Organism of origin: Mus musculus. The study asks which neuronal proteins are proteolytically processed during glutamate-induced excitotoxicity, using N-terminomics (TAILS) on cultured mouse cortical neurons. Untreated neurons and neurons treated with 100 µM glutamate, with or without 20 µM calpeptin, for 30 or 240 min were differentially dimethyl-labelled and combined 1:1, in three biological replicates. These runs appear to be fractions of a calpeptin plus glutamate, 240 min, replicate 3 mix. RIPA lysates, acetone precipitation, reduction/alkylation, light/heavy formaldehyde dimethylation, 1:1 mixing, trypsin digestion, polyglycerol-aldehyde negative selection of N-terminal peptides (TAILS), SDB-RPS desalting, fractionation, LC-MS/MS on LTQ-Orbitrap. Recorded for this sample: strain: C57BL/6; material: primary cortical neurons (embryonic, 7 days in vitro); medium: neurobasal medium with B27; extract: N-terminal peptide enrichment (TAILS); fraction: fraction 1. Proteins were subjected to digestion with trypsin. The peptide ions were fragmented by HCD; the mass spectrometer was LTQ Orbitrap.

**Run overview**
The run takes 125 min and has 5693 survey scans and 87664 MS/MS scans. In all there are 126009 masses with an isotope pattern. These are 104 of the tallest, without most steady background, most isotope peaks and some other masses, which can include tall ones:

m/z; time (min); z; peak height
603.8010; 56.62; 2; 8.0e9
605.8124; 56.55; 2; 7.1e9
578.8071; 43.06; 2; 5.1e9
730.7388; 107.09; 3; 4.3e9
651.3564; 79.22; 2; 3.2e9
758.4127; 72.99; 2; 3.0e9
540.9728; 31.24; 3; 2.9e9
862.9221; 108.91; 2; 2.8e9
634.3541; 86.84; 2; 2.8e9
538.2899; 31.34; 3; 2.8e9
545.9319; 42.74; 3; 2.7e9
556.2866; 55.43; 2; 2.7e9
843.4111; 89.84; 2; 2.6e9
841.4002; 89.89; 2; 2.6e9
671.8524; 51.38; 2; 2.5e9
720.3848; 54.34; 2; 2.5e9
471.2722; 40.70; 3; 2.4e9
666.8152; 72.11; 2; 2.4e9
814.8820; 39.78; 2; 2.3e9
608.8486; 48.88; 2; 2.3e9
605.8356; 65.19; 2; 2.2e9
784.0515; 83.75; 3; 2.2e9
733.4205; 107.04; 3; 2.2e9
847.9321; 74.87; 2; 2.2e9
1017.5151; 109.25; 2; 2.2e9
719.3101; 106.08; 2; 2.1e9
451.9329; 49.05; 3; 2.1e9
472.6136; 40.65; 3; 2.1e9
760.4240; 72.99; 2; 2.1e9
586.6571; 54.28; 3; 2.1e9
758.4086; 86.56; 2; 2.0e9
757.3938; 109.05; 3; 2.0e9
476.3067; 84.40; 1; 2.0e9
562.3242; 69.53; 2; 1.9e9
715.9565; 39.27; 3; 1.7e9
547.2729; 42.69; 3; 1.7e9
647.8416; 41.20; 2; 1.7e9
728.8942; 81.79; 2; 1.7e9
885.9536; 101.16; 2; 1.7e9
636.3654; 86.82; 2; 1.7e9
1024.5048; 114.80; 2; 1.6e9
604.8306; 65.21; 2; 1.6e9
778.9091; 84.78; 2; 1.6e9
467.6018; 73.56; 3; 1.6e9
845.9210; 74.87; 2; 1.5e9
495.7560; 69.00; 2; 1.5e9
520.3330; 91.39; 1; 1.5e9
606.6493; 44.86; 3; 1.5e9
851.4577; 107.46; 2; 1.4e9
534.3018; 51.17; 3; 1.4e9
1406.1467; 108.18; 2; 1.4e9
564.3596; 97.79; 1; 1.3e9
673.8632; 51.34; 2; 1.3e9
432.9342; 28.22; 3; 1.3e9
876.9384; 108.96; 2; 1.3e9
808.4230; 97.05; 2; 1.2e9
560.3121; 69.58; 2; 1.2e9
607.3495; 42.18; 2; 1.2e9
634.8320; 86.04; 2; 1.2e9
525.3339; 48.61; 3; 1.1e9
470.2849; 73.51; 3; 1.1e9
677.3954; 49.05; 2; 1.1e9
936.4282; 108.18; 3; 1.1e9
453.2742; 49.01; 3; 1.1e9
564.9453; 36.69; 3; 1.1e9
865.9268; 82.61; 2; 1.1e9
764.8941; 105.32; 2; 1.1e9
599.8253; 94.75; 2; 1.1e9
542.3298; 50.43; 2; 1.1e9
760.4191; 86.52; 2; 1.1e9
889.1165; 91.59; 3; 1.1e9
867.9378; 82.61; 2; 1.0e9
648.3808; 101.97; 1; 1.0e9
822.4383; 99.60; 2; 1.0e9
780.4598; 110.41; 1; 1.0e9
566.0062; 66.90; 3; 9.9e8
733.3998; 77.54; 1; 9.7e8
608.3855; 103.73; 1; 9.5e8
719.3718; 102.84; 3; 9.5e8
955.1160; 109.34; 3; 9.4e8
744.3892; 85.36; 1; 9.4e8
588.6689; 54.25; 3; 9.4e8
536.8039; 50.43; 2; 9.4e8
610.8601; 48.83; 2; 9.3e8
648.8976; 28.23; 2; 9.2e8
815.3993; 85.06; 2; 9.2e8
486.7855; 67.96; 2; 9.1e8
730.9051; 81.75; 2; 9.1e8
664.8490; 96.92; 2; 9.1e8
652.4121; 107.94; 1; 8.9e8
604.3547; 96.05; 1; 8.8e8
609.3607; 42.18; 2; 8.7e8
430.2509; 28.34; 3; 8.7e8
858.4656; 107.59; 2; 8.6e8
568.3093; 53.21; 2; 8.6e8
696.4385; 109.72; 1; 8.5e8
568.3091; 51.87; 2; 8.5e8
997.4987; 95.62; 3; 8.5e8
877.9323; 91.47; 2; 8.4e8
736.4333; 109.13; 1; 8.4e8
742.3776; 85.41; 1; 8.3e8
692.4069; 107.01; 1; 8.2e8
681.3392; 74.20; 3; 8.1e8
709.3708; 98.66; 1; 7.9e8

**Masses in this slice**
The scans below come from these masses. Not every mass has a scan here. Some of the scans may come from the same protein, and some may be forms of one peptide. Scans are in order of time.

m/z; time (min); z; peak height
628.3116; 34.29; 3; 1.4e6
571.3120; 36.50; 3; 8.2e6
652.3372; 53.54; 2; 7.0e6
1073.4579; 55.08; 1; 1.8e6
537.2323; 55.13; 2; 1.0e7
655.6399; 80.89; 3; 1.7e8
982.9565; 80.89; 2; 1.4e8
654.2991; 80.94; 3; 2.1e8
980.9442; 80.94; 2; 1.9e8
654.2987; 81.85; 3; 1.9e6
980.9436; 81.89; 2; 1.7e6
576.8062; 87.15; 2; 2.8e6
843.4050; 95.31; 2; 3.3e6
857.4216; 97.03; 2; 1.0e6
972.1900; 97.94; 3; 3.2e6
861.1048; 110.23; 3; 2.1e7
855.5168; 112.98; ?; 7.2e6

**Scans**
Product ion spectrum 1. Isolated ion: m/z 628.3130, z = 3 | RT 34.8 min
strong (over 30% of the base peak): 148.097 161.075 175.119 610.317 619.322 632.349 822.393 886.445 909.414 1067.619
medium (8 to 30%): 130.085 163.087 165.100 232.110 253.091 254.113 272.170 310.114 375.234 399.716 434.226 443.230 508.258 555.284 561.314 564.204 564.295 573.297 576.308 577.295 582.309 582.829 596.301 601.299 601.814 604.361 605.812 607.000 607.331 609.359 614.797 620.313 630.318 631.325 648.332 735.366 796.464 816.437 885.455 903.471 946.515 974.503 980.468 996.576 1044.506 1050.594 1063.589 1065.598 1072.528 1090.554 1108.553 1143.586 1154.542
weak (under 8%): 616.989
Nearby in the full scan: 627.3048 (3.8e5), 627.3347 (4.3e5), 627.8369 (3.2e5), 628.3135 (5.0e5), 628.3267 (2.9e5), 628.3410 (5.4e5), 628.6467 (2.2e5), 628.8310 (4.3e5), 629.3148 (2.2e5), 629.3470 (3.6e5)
Peak identities:
175.119,y1
375.234,y3
399.716,b8-H2O^2
443.230,b9-H2O^2
561.314,b5
577.295,y5
630.318,y6-H2O
632.349,b6
648.332,y6
735.366,y7
816.437,b8
822.393,y8
885.455,b9-H2O
886.445,b9-NH3
903.471,b9
909.414,y9
946.515,a10
974.503,b10
980.468,y10
1044.506,b11-NH3
1154.542,y12
Peptide candidates:
* [Dimethyl:2H(4)]-MRGSPAPSSASSSASDLSR [very likely]

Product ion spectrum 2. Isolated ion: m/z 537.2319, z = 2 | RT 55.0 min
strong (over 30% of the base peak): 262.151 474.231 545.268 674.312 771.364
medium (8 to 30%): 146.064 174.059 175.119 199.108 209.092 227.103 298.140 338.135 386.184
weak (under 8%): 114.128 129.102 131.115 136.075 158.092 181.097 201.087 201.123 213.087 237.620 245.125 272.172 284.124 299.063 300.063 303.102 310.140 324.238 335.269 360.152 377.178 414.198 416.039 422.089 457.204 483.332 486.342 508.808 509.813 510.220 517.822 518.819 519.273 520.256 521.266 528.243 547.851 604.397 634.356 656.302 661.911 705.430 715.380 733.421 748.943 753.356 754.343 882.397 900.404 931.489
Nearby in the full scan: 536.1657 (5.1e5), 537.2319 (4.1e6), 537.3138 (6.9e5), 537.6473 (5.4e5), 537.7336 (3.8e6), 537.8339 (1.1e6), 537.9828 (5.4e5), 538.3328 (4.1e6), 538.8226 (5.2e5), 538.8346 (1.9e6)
Peak identities:
146.064,a1
158.092,y1-NH3
174.059,b1
175.119,y1
199.108,int. EP-CO
201.087,int. EA
209.092,int. EP-H2O
213.087,int. PD
227.103,int. EP
237.620,y4^2
245.125,y2-NH3
262.151,y2
284.124,int. APD
298.140,int. PEA
303.102,b2
360.152,y3-NH3
377.178,y3
386.184,y7^2
457.204,y4-NH3
474.231,y4
510.220,int. PEAPD
528.243,y5-NH3
545.268,y5
656.302,y6-H2O
674.312,y6
753.356,y7-H2O
754.343,y7-NH3
771.364,y7
882.397,y8-H2O
900.404,y8
Peptide candidates:
* [Acetyl]-MEPEAPDSR [near certain]

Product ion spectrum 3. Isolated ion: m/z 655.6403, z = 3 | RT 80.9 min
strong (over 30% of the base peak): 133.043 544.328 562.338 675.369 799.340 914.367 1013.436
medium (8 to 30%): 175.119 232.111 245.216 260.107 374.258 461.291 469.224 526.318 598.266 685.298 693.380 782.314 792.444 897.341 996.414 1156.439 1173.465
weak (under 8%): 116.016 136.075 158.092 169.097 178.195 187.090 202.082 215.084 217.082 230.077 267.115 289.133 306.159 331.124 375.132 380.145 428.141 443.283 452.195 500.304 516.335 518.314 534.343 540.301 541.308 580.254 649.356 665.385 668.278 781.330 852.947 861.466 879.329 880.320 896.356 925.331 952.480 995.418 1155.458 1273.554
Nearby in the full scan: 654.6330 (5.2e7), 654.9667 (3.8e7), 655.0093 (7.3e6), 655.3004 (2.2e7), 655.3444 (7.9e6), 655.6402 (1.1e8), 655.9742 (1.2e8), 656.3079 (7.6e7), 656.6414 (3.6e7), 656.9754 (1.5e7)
Peak identities:
133.043,immonium C(cam)
136.075,immonium Y
158.092,y1-NH3
175.119,y1
202.082,int. NS
217.082,int. ES
230.077,int. DN
232.111,int. VC[Carbamidomethyl]-CO
245.216,b2
260.107,int. VC[Carbamidomethyl]
289.133,y2-NH3
306.159,y2
331.124,int. NSE
374.258,b3
375.132,int. C[Carbamidomethyl]VD
380.145,int. SEY
443.283,b4-H2O
452.195,y3-NH3
461.291,b4
469.224,y3
534.343,a5
544.328,b5-H2O
562.338,b5
580.254,y4-H2O
598.266,y4
665.385,a6
668.278,y5-NH3
675.369,b6-H2O
685.298,y5
693.380,b6
781.330,y6-H2O
782.314,y6-NH3
792.444,b7
799.340,y6
896.356,y7-H2O
897.341,y7-NH3
914.367,y7
952.480,b8
995.418,y8-H2O
996.414,y8-NH3
1013.436,y8
1155.458,y9-H2O
1156.439,y9-NH3
1173.465,y9
Peptide candidates:
* [Dimethyl:2H(4)]-VLESTMVC[Carbamidomethyl]VDNSEYMR [very likely]

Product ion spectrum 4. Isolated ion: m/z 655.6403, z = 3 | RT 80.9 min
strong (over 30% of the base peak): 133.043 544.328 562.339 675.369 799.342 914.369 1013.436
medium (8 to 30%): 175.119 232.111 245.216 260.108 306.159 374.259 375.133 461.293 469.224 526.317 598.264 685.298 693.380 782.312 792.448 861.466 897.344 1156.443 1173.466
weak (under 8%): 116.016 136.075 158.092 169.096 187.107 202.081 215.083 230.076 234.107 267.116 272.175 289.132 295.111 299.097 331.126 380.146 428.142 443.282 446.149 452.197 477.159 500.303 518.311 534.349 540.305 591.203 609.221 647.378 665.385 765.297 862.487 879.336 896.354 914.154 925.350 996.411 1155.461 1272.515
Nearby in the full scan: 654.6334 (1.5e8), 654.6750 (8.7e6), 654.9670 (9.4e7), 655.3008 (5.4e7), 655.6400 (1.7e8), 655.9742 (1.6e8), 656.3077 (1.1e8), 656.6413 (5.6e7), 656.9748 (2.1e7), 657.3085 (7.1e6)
Same precursor as scan 3 and at about the same time. The peaks in common include scan 3's y2, y3, y4, y5, y6, y7, y8 and y9.
Peak identities:
133.043,immonium C(cam)
136.075,immonium Y
158.092,y1-NH3
175.119,y1
202.081,int. NS
230.076,int. DN
232.111,int. VC[Carbamidomethyl]-CO
245.216,b2
260.108,int. VC[Carbamidomethyl]
267.116,int. YM-CO
289.132,y2-NH3
295.111,int. YM
306.159,y2
331.126,int. NSE
374.259,b3
375.133,int. C[Carbamidomethyl]VD
380.146,int. SEY
443.282,b4-H2O
446.149,int. DNSE
452.197,y3-NH3
461.293,b4
469.224,y3
544.328,b5-H2O
562.339,b5
598.264,y4
665.385,a6
675.369,b6-H2O
685.298,y5
693.380,b6
782.312,y6-NH3
792.448,b7
799.342,y6
896.354,y7-H2O
897.344,y7-NH3
914.369,y7
996.411,y8-NH3
1013.436,y8
1155.461,y9-H2O
1156.443,y9-NH3
1173.466,y9
Peptide candidates:
* [Dimethyl:2H(4)]-VLESTMVC[Carbamidomethyl]VDNSEYMR [very likely]

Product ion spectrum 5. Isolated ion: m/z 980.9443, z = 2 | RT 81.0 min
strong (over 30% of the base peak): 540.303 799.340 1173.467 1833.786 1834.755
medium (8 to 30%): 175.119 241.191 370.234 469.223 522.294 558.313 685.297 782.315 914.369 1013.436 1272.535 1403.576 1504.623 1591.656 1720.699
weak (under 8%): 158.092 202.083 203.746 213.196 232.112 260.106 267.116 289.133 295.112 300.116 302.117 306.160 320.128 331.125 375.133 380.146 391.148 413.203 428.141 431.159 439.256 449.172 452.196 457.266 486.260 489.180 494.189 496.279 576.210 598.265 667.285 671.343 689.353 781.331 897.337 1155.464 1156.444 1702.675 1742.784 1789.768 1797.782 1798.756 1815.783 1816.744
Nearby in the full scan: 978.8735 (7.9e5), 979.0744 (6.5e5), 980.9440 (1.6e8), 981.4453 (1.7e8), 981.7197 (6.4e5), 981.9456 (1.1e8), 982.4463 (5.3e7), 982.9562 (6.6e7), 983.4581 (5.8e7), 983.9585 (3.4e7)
Against scan 3, this peptide measures about 4.03 Da lighter. Recurring here: that scan's y2, y3, y4, y5, y6, y7, y8 and y9. Shifted by that mass: scan 3's b2 to 241.191, b3 to 370.234, b4 to 457.266, b5 to 558.313, b6 to 689.353.
Peak identities:
158.092,y1-NH3
175.119,y1
202.083,int. NS
213.196,a2
232.112,int. VC[Carbamidomethyl]-CO
241.191,b2
260.106,int. VC[Carbamidomethyl]
267.116,int. YM-CO
289.133,y2-NH3
295.112,int. YM
302.117,int. STM-H2O
306.160,y2
320.128,int. STM
331.125,int. NSE
370.234,b3
375.133,int. C[Carbamidomethyl]VD
380.146,int. SEY
391.148,int. MVC[Carbamidomethyl]
439.256,b4-H2O
449.172,int. ESTM
452.196,y3-NH3
457.266,b4
469.223,y3
489.180,int. C[Carbamidomethyl]VDN
494.189,int. NSEY
540.303,b5-H2O
558.313,b5
598.265,y4
667.285,y5-H2O
671.343,b6-H2O
685.297,y5
689.353,b6
781.331,y6-H2O
782.315,y6-NH3
799.340,y6
897.337,y7-NH3
914.369,y7
1013.436,y8
1155.464,y9-H2O
1156.444,y9-NH3
1173.467,y9
1272.535,y10
1403.576,y11
1504.623,y12
1591.656,y13
1702.675,y14-H2O
1720.699,y14
1815.783,y15-H2O
1816.744,y15-NH3
1833.786,y15
Peptide candidates:
* [Dimethyl]-VLESTMVC[Carbamidomethyl]VDNSEYMR [very likely]

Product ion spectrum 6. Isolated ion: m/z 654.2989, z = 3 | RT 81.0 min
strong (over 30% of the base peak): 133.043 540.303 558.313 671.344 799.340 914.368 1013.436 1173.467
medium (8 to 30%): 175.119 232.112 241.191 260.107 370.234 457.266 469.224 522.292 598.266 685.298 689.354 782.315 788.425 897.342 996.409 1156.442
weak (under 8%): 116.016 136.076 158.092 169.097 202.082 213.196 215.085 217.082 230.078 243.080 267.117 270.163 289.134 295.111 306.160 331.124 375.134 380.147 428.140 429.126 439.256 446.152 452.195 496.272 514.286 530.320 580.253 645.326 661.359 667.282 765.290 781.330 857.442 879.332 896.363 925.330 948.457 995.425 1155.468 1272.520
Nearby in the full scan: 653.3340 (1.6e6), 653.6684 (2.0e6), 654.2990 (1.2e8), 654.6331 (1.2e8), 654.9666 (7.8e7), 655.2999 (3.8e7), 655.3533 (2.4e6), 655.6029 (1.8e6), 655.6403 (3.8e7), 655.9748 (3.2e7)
Same neutral mass as scan 5, in a different charge state and at about the same time. Recurring here: scan 5's y2, y3, y4, y5, y6, y7, y8 and y9.
Peak identities:
133.043,immonium C(cam)
136.076,immonium Y
158.092,y1-NH3
175.119,y1
202.082,int. NS
213.196,a2
217.082,int. ES
230.078,int. DN
232.112,int. VC[Carbamidomethyl]-CO
241.191,b2
260.107,int. VC[Carbamidomethyl]
267.117,int. YM-CO
289.134,y2-NH3
295.111,int. YM
306.160,y2
331.124,int. NSE
370.234,b3
375.134,int. C[Carbamidomethyl]VD
380.147,int. SEY
439.256,b4-H2O
446.152,int. DNSE
452.195,y3-NH3
457.266,b4
469.224,y3
530.320,a5
540.303,b5-H2O
558.313,b5
580.253,y4-H2O
598.266,y4
661.359,a6
667.282,y5-H2O
671.344,b6-H2O
685.298,y5
689.354,b6
781.330,y6-H2O
782.315,y6-NH3
788.425,b7
799.340,y6
896.363,y7-H2O
897.342,y7-NH3
914.368,y7
948.457,b8
995.425,y8-H2O
996.409,y8-NH3
1013.436,y8
1156.442,y9-NH3
1173.467,y9
Peptide candidates:
* [Dimethyl]-VLESTMVC[Carbamidomethyl]VDNSEYMR [very likely]

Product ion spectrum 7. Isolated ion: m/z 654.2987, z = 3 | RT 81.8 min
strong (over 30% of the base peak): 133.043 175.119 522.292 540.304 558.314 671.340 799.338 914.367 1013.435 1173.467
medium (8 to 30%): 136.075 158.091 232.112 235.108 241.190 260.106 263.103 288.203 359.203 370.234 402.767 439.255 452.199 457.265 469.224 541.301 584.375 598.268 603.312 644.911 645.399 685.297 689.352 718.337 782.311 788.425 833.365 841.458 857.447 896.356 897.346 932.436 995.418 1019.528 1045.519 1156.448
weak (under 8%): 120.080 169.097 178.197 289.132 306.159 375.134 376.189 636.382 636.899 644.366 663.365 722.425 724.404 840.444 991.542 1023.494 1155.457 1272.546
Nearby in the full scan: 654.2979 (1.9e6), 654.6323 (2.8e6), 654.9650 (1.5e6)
Same neutral mass as scan 5, in a different charge state. The peaks in common include scan 5's y3, y4, y5, y6, y7, y8, y9 and y10.
Peak identities:
133.043,immonium C(cam)
136.075,immonium Y
158.091,y1-NH3
175.119,y1
232.112,int. VC[Carbamidomethyl]-CO
241.190,b2
260.106,int. VC[Carbamidomethyl]
289.132,y2-NH3
306.159,y2
370.234,b3
375.134,int. C[Carbamidomethyl]VD
439.255,b4-H2O
452.199,y3-NH3
457.265,b4
469.224,y3
540.304,b5-H2O
558.314,b5
598.268,y4
671.340,b6-H2O
685.297,y5
689.352,b6
782.311,y6-NH3
788.425,b7
799.338,y6
896.356,y7-H2O
897.346,y7-NH3
914.367,y7
995.418,y8-H2O
1013.435,y8
1155.457,y9-H2O
1156.448,y9-NH3
1173.467,y9
1272.546,y10
Peptide candidates:
* [Dimethyl]-VLESTMVC[Carbamidomethyl]VDNSEYMR [very likely]

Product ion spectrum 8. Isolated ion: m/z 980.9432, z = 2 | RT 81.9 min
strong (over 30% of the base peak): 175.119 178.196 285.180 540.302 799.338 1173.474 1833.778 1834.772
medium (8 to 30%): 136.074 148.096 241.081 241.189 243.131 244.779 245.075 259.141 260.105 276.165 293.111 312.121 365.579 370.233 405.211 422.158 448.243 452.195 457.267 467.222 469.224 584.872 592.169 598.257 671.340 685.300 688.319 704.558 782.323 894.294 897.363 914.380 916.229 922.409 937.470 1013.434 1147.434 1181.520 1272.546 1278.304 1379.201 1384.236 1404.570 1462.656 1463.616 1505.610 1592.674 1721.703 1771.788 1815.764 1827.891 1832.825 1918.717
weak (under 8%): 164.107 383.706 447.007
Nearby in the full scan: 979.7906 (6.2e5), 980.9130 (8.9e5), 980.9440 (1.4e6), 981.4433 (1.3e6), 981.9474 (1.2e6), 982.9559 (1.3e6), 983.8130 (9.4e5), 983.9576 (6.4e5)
The same precursor as scan 5. Shared peaks include that scan's y4, y5, y6, y7, y8, y9, y10 and y15.
Peak identities:
136.074,immonium Y
175.119,y1
241.189,b2
243.131,int. LE
260.105,int. VC[Carbamidomethyl]
293.111,int. EY
370.233,b3
452.195,y3-NH3
457.267,b4
469.224,y3
540.302,b5-H2O
598.257,y4
671.340,b6-H2O
685.300,y5
782.323,y6-NH3
799.338,y6
914.380,y7
1013.434,y8
1173.474,y9
1272.546,y10
1815.764,y15-H2O
1833.778,y15
1834.772,y15 isotope
Peptide candidates:
* [Dimethyl]-VLESTMVC[Carbamidomethyl]VDNSEYMR [very likely]

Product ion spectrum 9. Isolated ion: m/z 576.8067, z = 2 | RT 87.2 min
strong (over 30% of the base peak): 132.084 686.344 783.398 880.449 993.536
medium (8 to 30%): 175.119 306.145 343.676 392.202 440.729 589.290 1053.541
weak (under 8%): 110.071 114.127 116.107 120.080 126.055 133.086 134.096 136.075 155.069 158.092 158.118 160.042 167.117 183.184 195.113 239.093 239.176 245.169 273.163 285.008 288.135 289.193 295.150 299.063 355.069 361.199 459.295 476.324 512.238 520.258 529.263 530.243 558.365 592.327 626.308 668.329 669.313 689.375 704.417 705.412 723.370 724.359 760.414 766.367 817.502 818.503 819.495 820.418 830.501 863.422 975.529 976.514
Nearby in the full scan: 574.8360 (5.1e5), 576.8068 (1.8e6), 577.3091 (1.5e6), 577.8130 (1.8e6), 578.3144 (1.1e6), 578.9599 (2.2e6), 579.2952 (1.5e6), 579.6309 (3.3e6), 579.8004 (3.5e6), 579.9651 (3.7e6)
Peak identities:
132.084,a1
133.086,a1 isotope
158.092,y1-NH3
167.117,int. PP-CO
175.119,y1
195.113,int. PP
245.169,a2
273.163,b2
295.150,y4^2
343.676,y5^2
361.199,y2
392.202,y6^2
440.729,y7^2
520.258,int. PPPPM
589.290,y4
669.313,y5-NH3
686.344,y5
766.367,y6-NH3
783.398,y6
863.422,y7-NH3
880.449,y7
976.514,y8-NH3
993.536,y8
Peptide candidates:
* [Dimethyl]-MLPPPPMWR [very likely]

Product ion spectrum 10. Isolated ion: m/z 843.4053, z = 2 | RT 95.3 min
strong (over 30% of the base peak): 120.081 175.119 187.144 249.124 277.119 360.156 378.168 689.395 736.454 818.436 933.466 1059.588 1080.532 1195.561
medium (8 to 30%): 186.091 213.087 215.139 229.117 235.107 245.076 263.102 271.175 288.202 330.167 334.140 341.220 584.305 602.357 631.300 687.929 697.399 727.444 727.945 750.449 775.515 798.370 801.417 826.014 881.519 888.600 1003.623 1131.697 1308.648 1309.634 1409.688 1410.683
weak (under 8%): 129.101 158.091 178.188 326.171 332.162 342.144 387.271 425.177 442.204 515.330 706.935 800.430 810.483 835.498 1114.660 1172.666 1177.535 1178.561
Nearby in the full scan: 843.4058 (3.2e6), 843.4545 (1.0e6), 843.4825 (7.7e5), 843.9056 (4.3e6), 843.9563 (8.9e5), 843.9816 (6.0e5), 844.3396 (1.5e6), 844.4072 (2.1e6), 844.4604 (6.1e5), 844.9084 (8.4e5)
Peak identities:
120.081,immonium F
158.091,y1-NH3
175.119,y1
187.144,int. TI-CO
215.139,int. TI
229.117,int. ID
235.107,int. DF-CO
245.076,int. DE
249.124,a2
263.102,int. DF
271.175,y2-NH3
277.119,b2
288.202,y2
330.167,int. TID
341.220,int. GAVL
360.156,b3-H2O
378.168,b3
387.271,y3
515.330,y5
602.357,y6
689.395,y7
800.430,y8-H2O
801.417,y8-NH3
818.436,y8
933.466,y9
1080.532,y10
1195.561,y11
1308.648,y12
1409.688,y13
1410.683,y13 isotope
Peptide candidates:
* FETIDFDESSGAVLR [near certain]

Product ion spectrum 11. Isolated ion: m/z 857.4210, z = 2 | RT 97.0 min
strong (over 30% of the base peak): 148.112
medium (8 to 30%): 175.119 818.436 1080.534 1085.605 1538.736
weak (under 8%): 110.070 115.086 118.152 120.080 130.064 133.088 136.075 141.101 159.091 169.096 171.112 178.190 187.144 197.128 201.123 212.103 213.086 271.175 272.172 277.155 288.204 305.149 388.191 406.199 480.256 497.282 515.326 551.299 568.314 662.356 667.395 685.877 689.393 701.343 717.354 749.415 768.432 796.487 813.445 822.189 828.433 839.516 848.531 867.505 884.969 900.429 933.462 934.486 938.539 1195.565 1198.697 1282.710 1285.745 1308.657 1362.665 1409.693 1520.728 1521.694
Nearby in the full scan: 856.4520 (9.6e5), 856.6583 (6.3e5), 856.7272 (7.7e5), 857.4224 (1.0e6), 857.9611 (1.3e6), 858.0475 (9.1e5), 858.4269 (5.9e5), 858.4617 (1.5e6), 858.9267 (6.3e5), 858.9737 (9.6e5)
Against scan 10, this peptide measures about 28.03 Da heavier. Shared peaks include that scan's y5, y7, y8, y9, y10, y11, y12 and y13. Moved by the same mass: that scan's b2 to 305.149, b3 to 406.199.
Peak identities:
120.080,immonium F
148.112,a1
171.112,int. AV
175.119,y1
271.175,y2-NH3
277.155,a2
288.204,y2
305.149,b2
388.191,b3-H2O
406.199,b3
515.326,y5
689.393,y7
818.436,y8
933.462,y9
1080.534,y10
1195.565,y11
1308.657,y12
1409.693,y13
1520.728,y14-H2O
1521.694,b14-H2O
1538.736,y14
Peptide candidates:
* [Dimethyl]-FETIDFDESSGAVLR [very likely]

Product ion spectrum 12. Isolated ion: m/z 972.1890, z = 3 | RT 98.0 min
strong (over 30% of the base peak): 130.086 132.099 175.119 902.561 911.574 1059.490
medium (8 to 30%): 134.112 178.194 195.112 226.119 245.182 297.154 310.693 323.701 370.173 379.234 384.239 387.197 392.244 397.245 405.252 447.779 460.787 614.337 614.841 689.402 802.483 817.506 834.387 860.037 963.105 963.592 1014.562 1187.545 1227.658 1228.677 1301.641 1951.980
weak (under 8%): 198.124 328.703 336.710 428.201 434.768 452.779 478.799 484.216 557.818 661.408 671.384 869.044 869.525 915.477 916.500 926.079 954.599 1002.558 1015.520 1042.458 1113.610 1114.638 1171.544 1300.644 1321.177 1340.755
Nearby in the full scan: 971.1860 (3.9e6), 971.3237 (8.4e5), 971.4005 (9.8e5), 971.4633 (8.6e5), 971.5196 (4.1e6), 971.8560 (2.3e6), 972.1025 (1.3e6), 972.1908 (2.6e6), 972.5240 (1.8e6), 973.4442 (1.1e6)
Peak identities:
134.112,a1
175.119,y1
297.154,int. PQA
370.173,y3-NH3
387.197,y3
484.216,y4-NH3
834.387,y7
963.592,b8
1042.458,y9-NH3
1059.490,y9
1187.545,y10
1300.644,y11
1301.641,y11 isotope
1951.980,y17
Peptide candidates:
* [Dimethyl:2H(4)]-EIPQAMTK[Dimethyl:2H(4)]PEVVNILQPQTTMNPDR [toss-up]

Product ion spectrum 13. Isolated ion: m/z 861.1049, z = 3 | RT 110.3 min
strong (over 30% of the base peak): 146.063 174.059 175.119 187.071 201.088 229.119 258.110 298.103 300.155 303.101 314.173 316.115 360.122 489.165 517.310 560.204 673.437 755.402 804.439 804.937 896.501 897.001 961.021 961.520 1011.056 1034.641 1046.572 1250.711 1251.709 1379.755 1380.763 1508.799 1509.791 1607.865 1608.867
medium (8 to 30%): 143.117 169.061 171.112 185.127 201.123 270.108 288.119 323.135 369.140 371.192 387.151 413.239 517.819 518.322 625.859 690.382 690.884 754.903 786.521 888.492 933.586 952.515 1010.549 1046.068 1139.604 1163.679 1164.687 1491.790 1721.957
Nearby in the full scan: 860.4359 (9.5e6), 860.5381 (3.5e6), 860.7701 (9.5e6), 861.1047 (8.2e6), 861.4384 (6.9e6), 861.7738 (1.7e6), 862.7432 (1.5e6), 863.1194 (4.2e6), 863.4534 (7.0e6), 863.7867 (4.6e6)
Peak identities:
175.119,y1
258.110,int. GEA
298.103,int. EGE-H2O
300.155,int. EAV
314.173,int. EAI
316.115,int. EGE
371.192,int. AVEA
387.151,int. EGEA
413.239,int. VEAI
517.310,y4
517.819,y8^2
625.859,y10^2
673.437,y5
690.382,y11^2
690.884,y11^2 isotope
754.903,y12^2
755.402,y12^2 isotope
786.521,y6
804.439,y13^2
896.501,y15^2
897.001,y15^2 isotope
933.586,y7
952.515,y16-NH3^2
961.021,y16^2
1010.549,y17^2
1034.641,y8
1046.068,y18^2
1163.679,y9
1164.687,y9 isotope
1250.711,y10
1251.709,y10 isotope
1379.755,y11
1380.763,y11 isotope
1508.799,y12
1509.791,y12 isotope
1607.865,y13
1608.867,y13 isotope
Peptide candidates:
* [Dimethyl]-M[Oxidation]EGEAVEAIVEESETFIK[Dimethyl]GK[Dimethyl]ER [very likely]

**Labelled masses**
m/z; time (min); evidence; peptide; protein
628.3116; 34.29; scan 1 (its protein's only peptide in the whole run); [Dimethyl:2H(4)]-MRGSPAPSSASSSASDLSR; Gps1 (rests on one peptide)
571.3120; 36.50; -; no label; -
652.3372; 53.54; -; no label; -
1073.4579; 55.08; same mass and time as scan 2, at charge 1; [Acetyl]-MEPEAPDSR; Nova2
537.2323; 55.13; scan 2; [Acetyl]-MEPEAPDSR; Nova2
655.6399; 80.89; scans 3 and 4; [Dimethyl:2H(4)]-VLESTMVC[Carbamidomethyl]VDNSEYMR; Psmd4 (or a close relative)
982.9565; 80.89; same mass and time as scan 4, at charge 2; [Dimethyl:2H(4)]-VLESTMVC[Carbamidomethyl]VDNSEYMR; Psmd4 (or a close relative)
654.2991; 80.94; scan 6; [Dimethyl]-VLESTMVC[Carbamidomethyl]VDNSEYMR; Psmd4 (or a close relative)
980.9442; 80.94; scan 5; [Dimethyl]-VLESTMVC[Carbamidomethyl]VDNSEYMR; Psmd4 (or a close relative)
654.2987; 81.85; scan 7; [Dimethyl]-VLESTMVC[Carbamidomethyl]VDNSEYMR; Psmd4 (or a close relative)
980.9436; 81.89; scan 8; [Dimethyl]-VLESTMVC[Carbamidomethyl]VDNSEYMR; Psmd4 (or a close relative)
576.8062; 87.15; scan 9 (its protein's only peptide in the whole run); [Dimethyl]-MLPPPPMWR; Rnps1 (rests on one peptide)
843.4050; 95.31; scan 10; FETIDFDESSGAVLR; Ptprs
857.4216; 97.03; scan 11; [Dimethyl]-FETIDFDESSGAVLR; Ptprs
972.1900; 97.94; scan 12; [Dimethyl:2H(4)]-EIPQAMTK[Dimethyl:2H(4)]PEVVNILQPQTTMNPDR (only a guess); Nova2, if the peptide is right
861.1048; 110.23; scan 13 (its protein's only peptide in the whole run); [Dimethyl]-M[Oxidation]EGEAVEAIVEESETFIK[Dimethyl]GK[Dimethyl]ER; Ctcf (rests on one peptide)
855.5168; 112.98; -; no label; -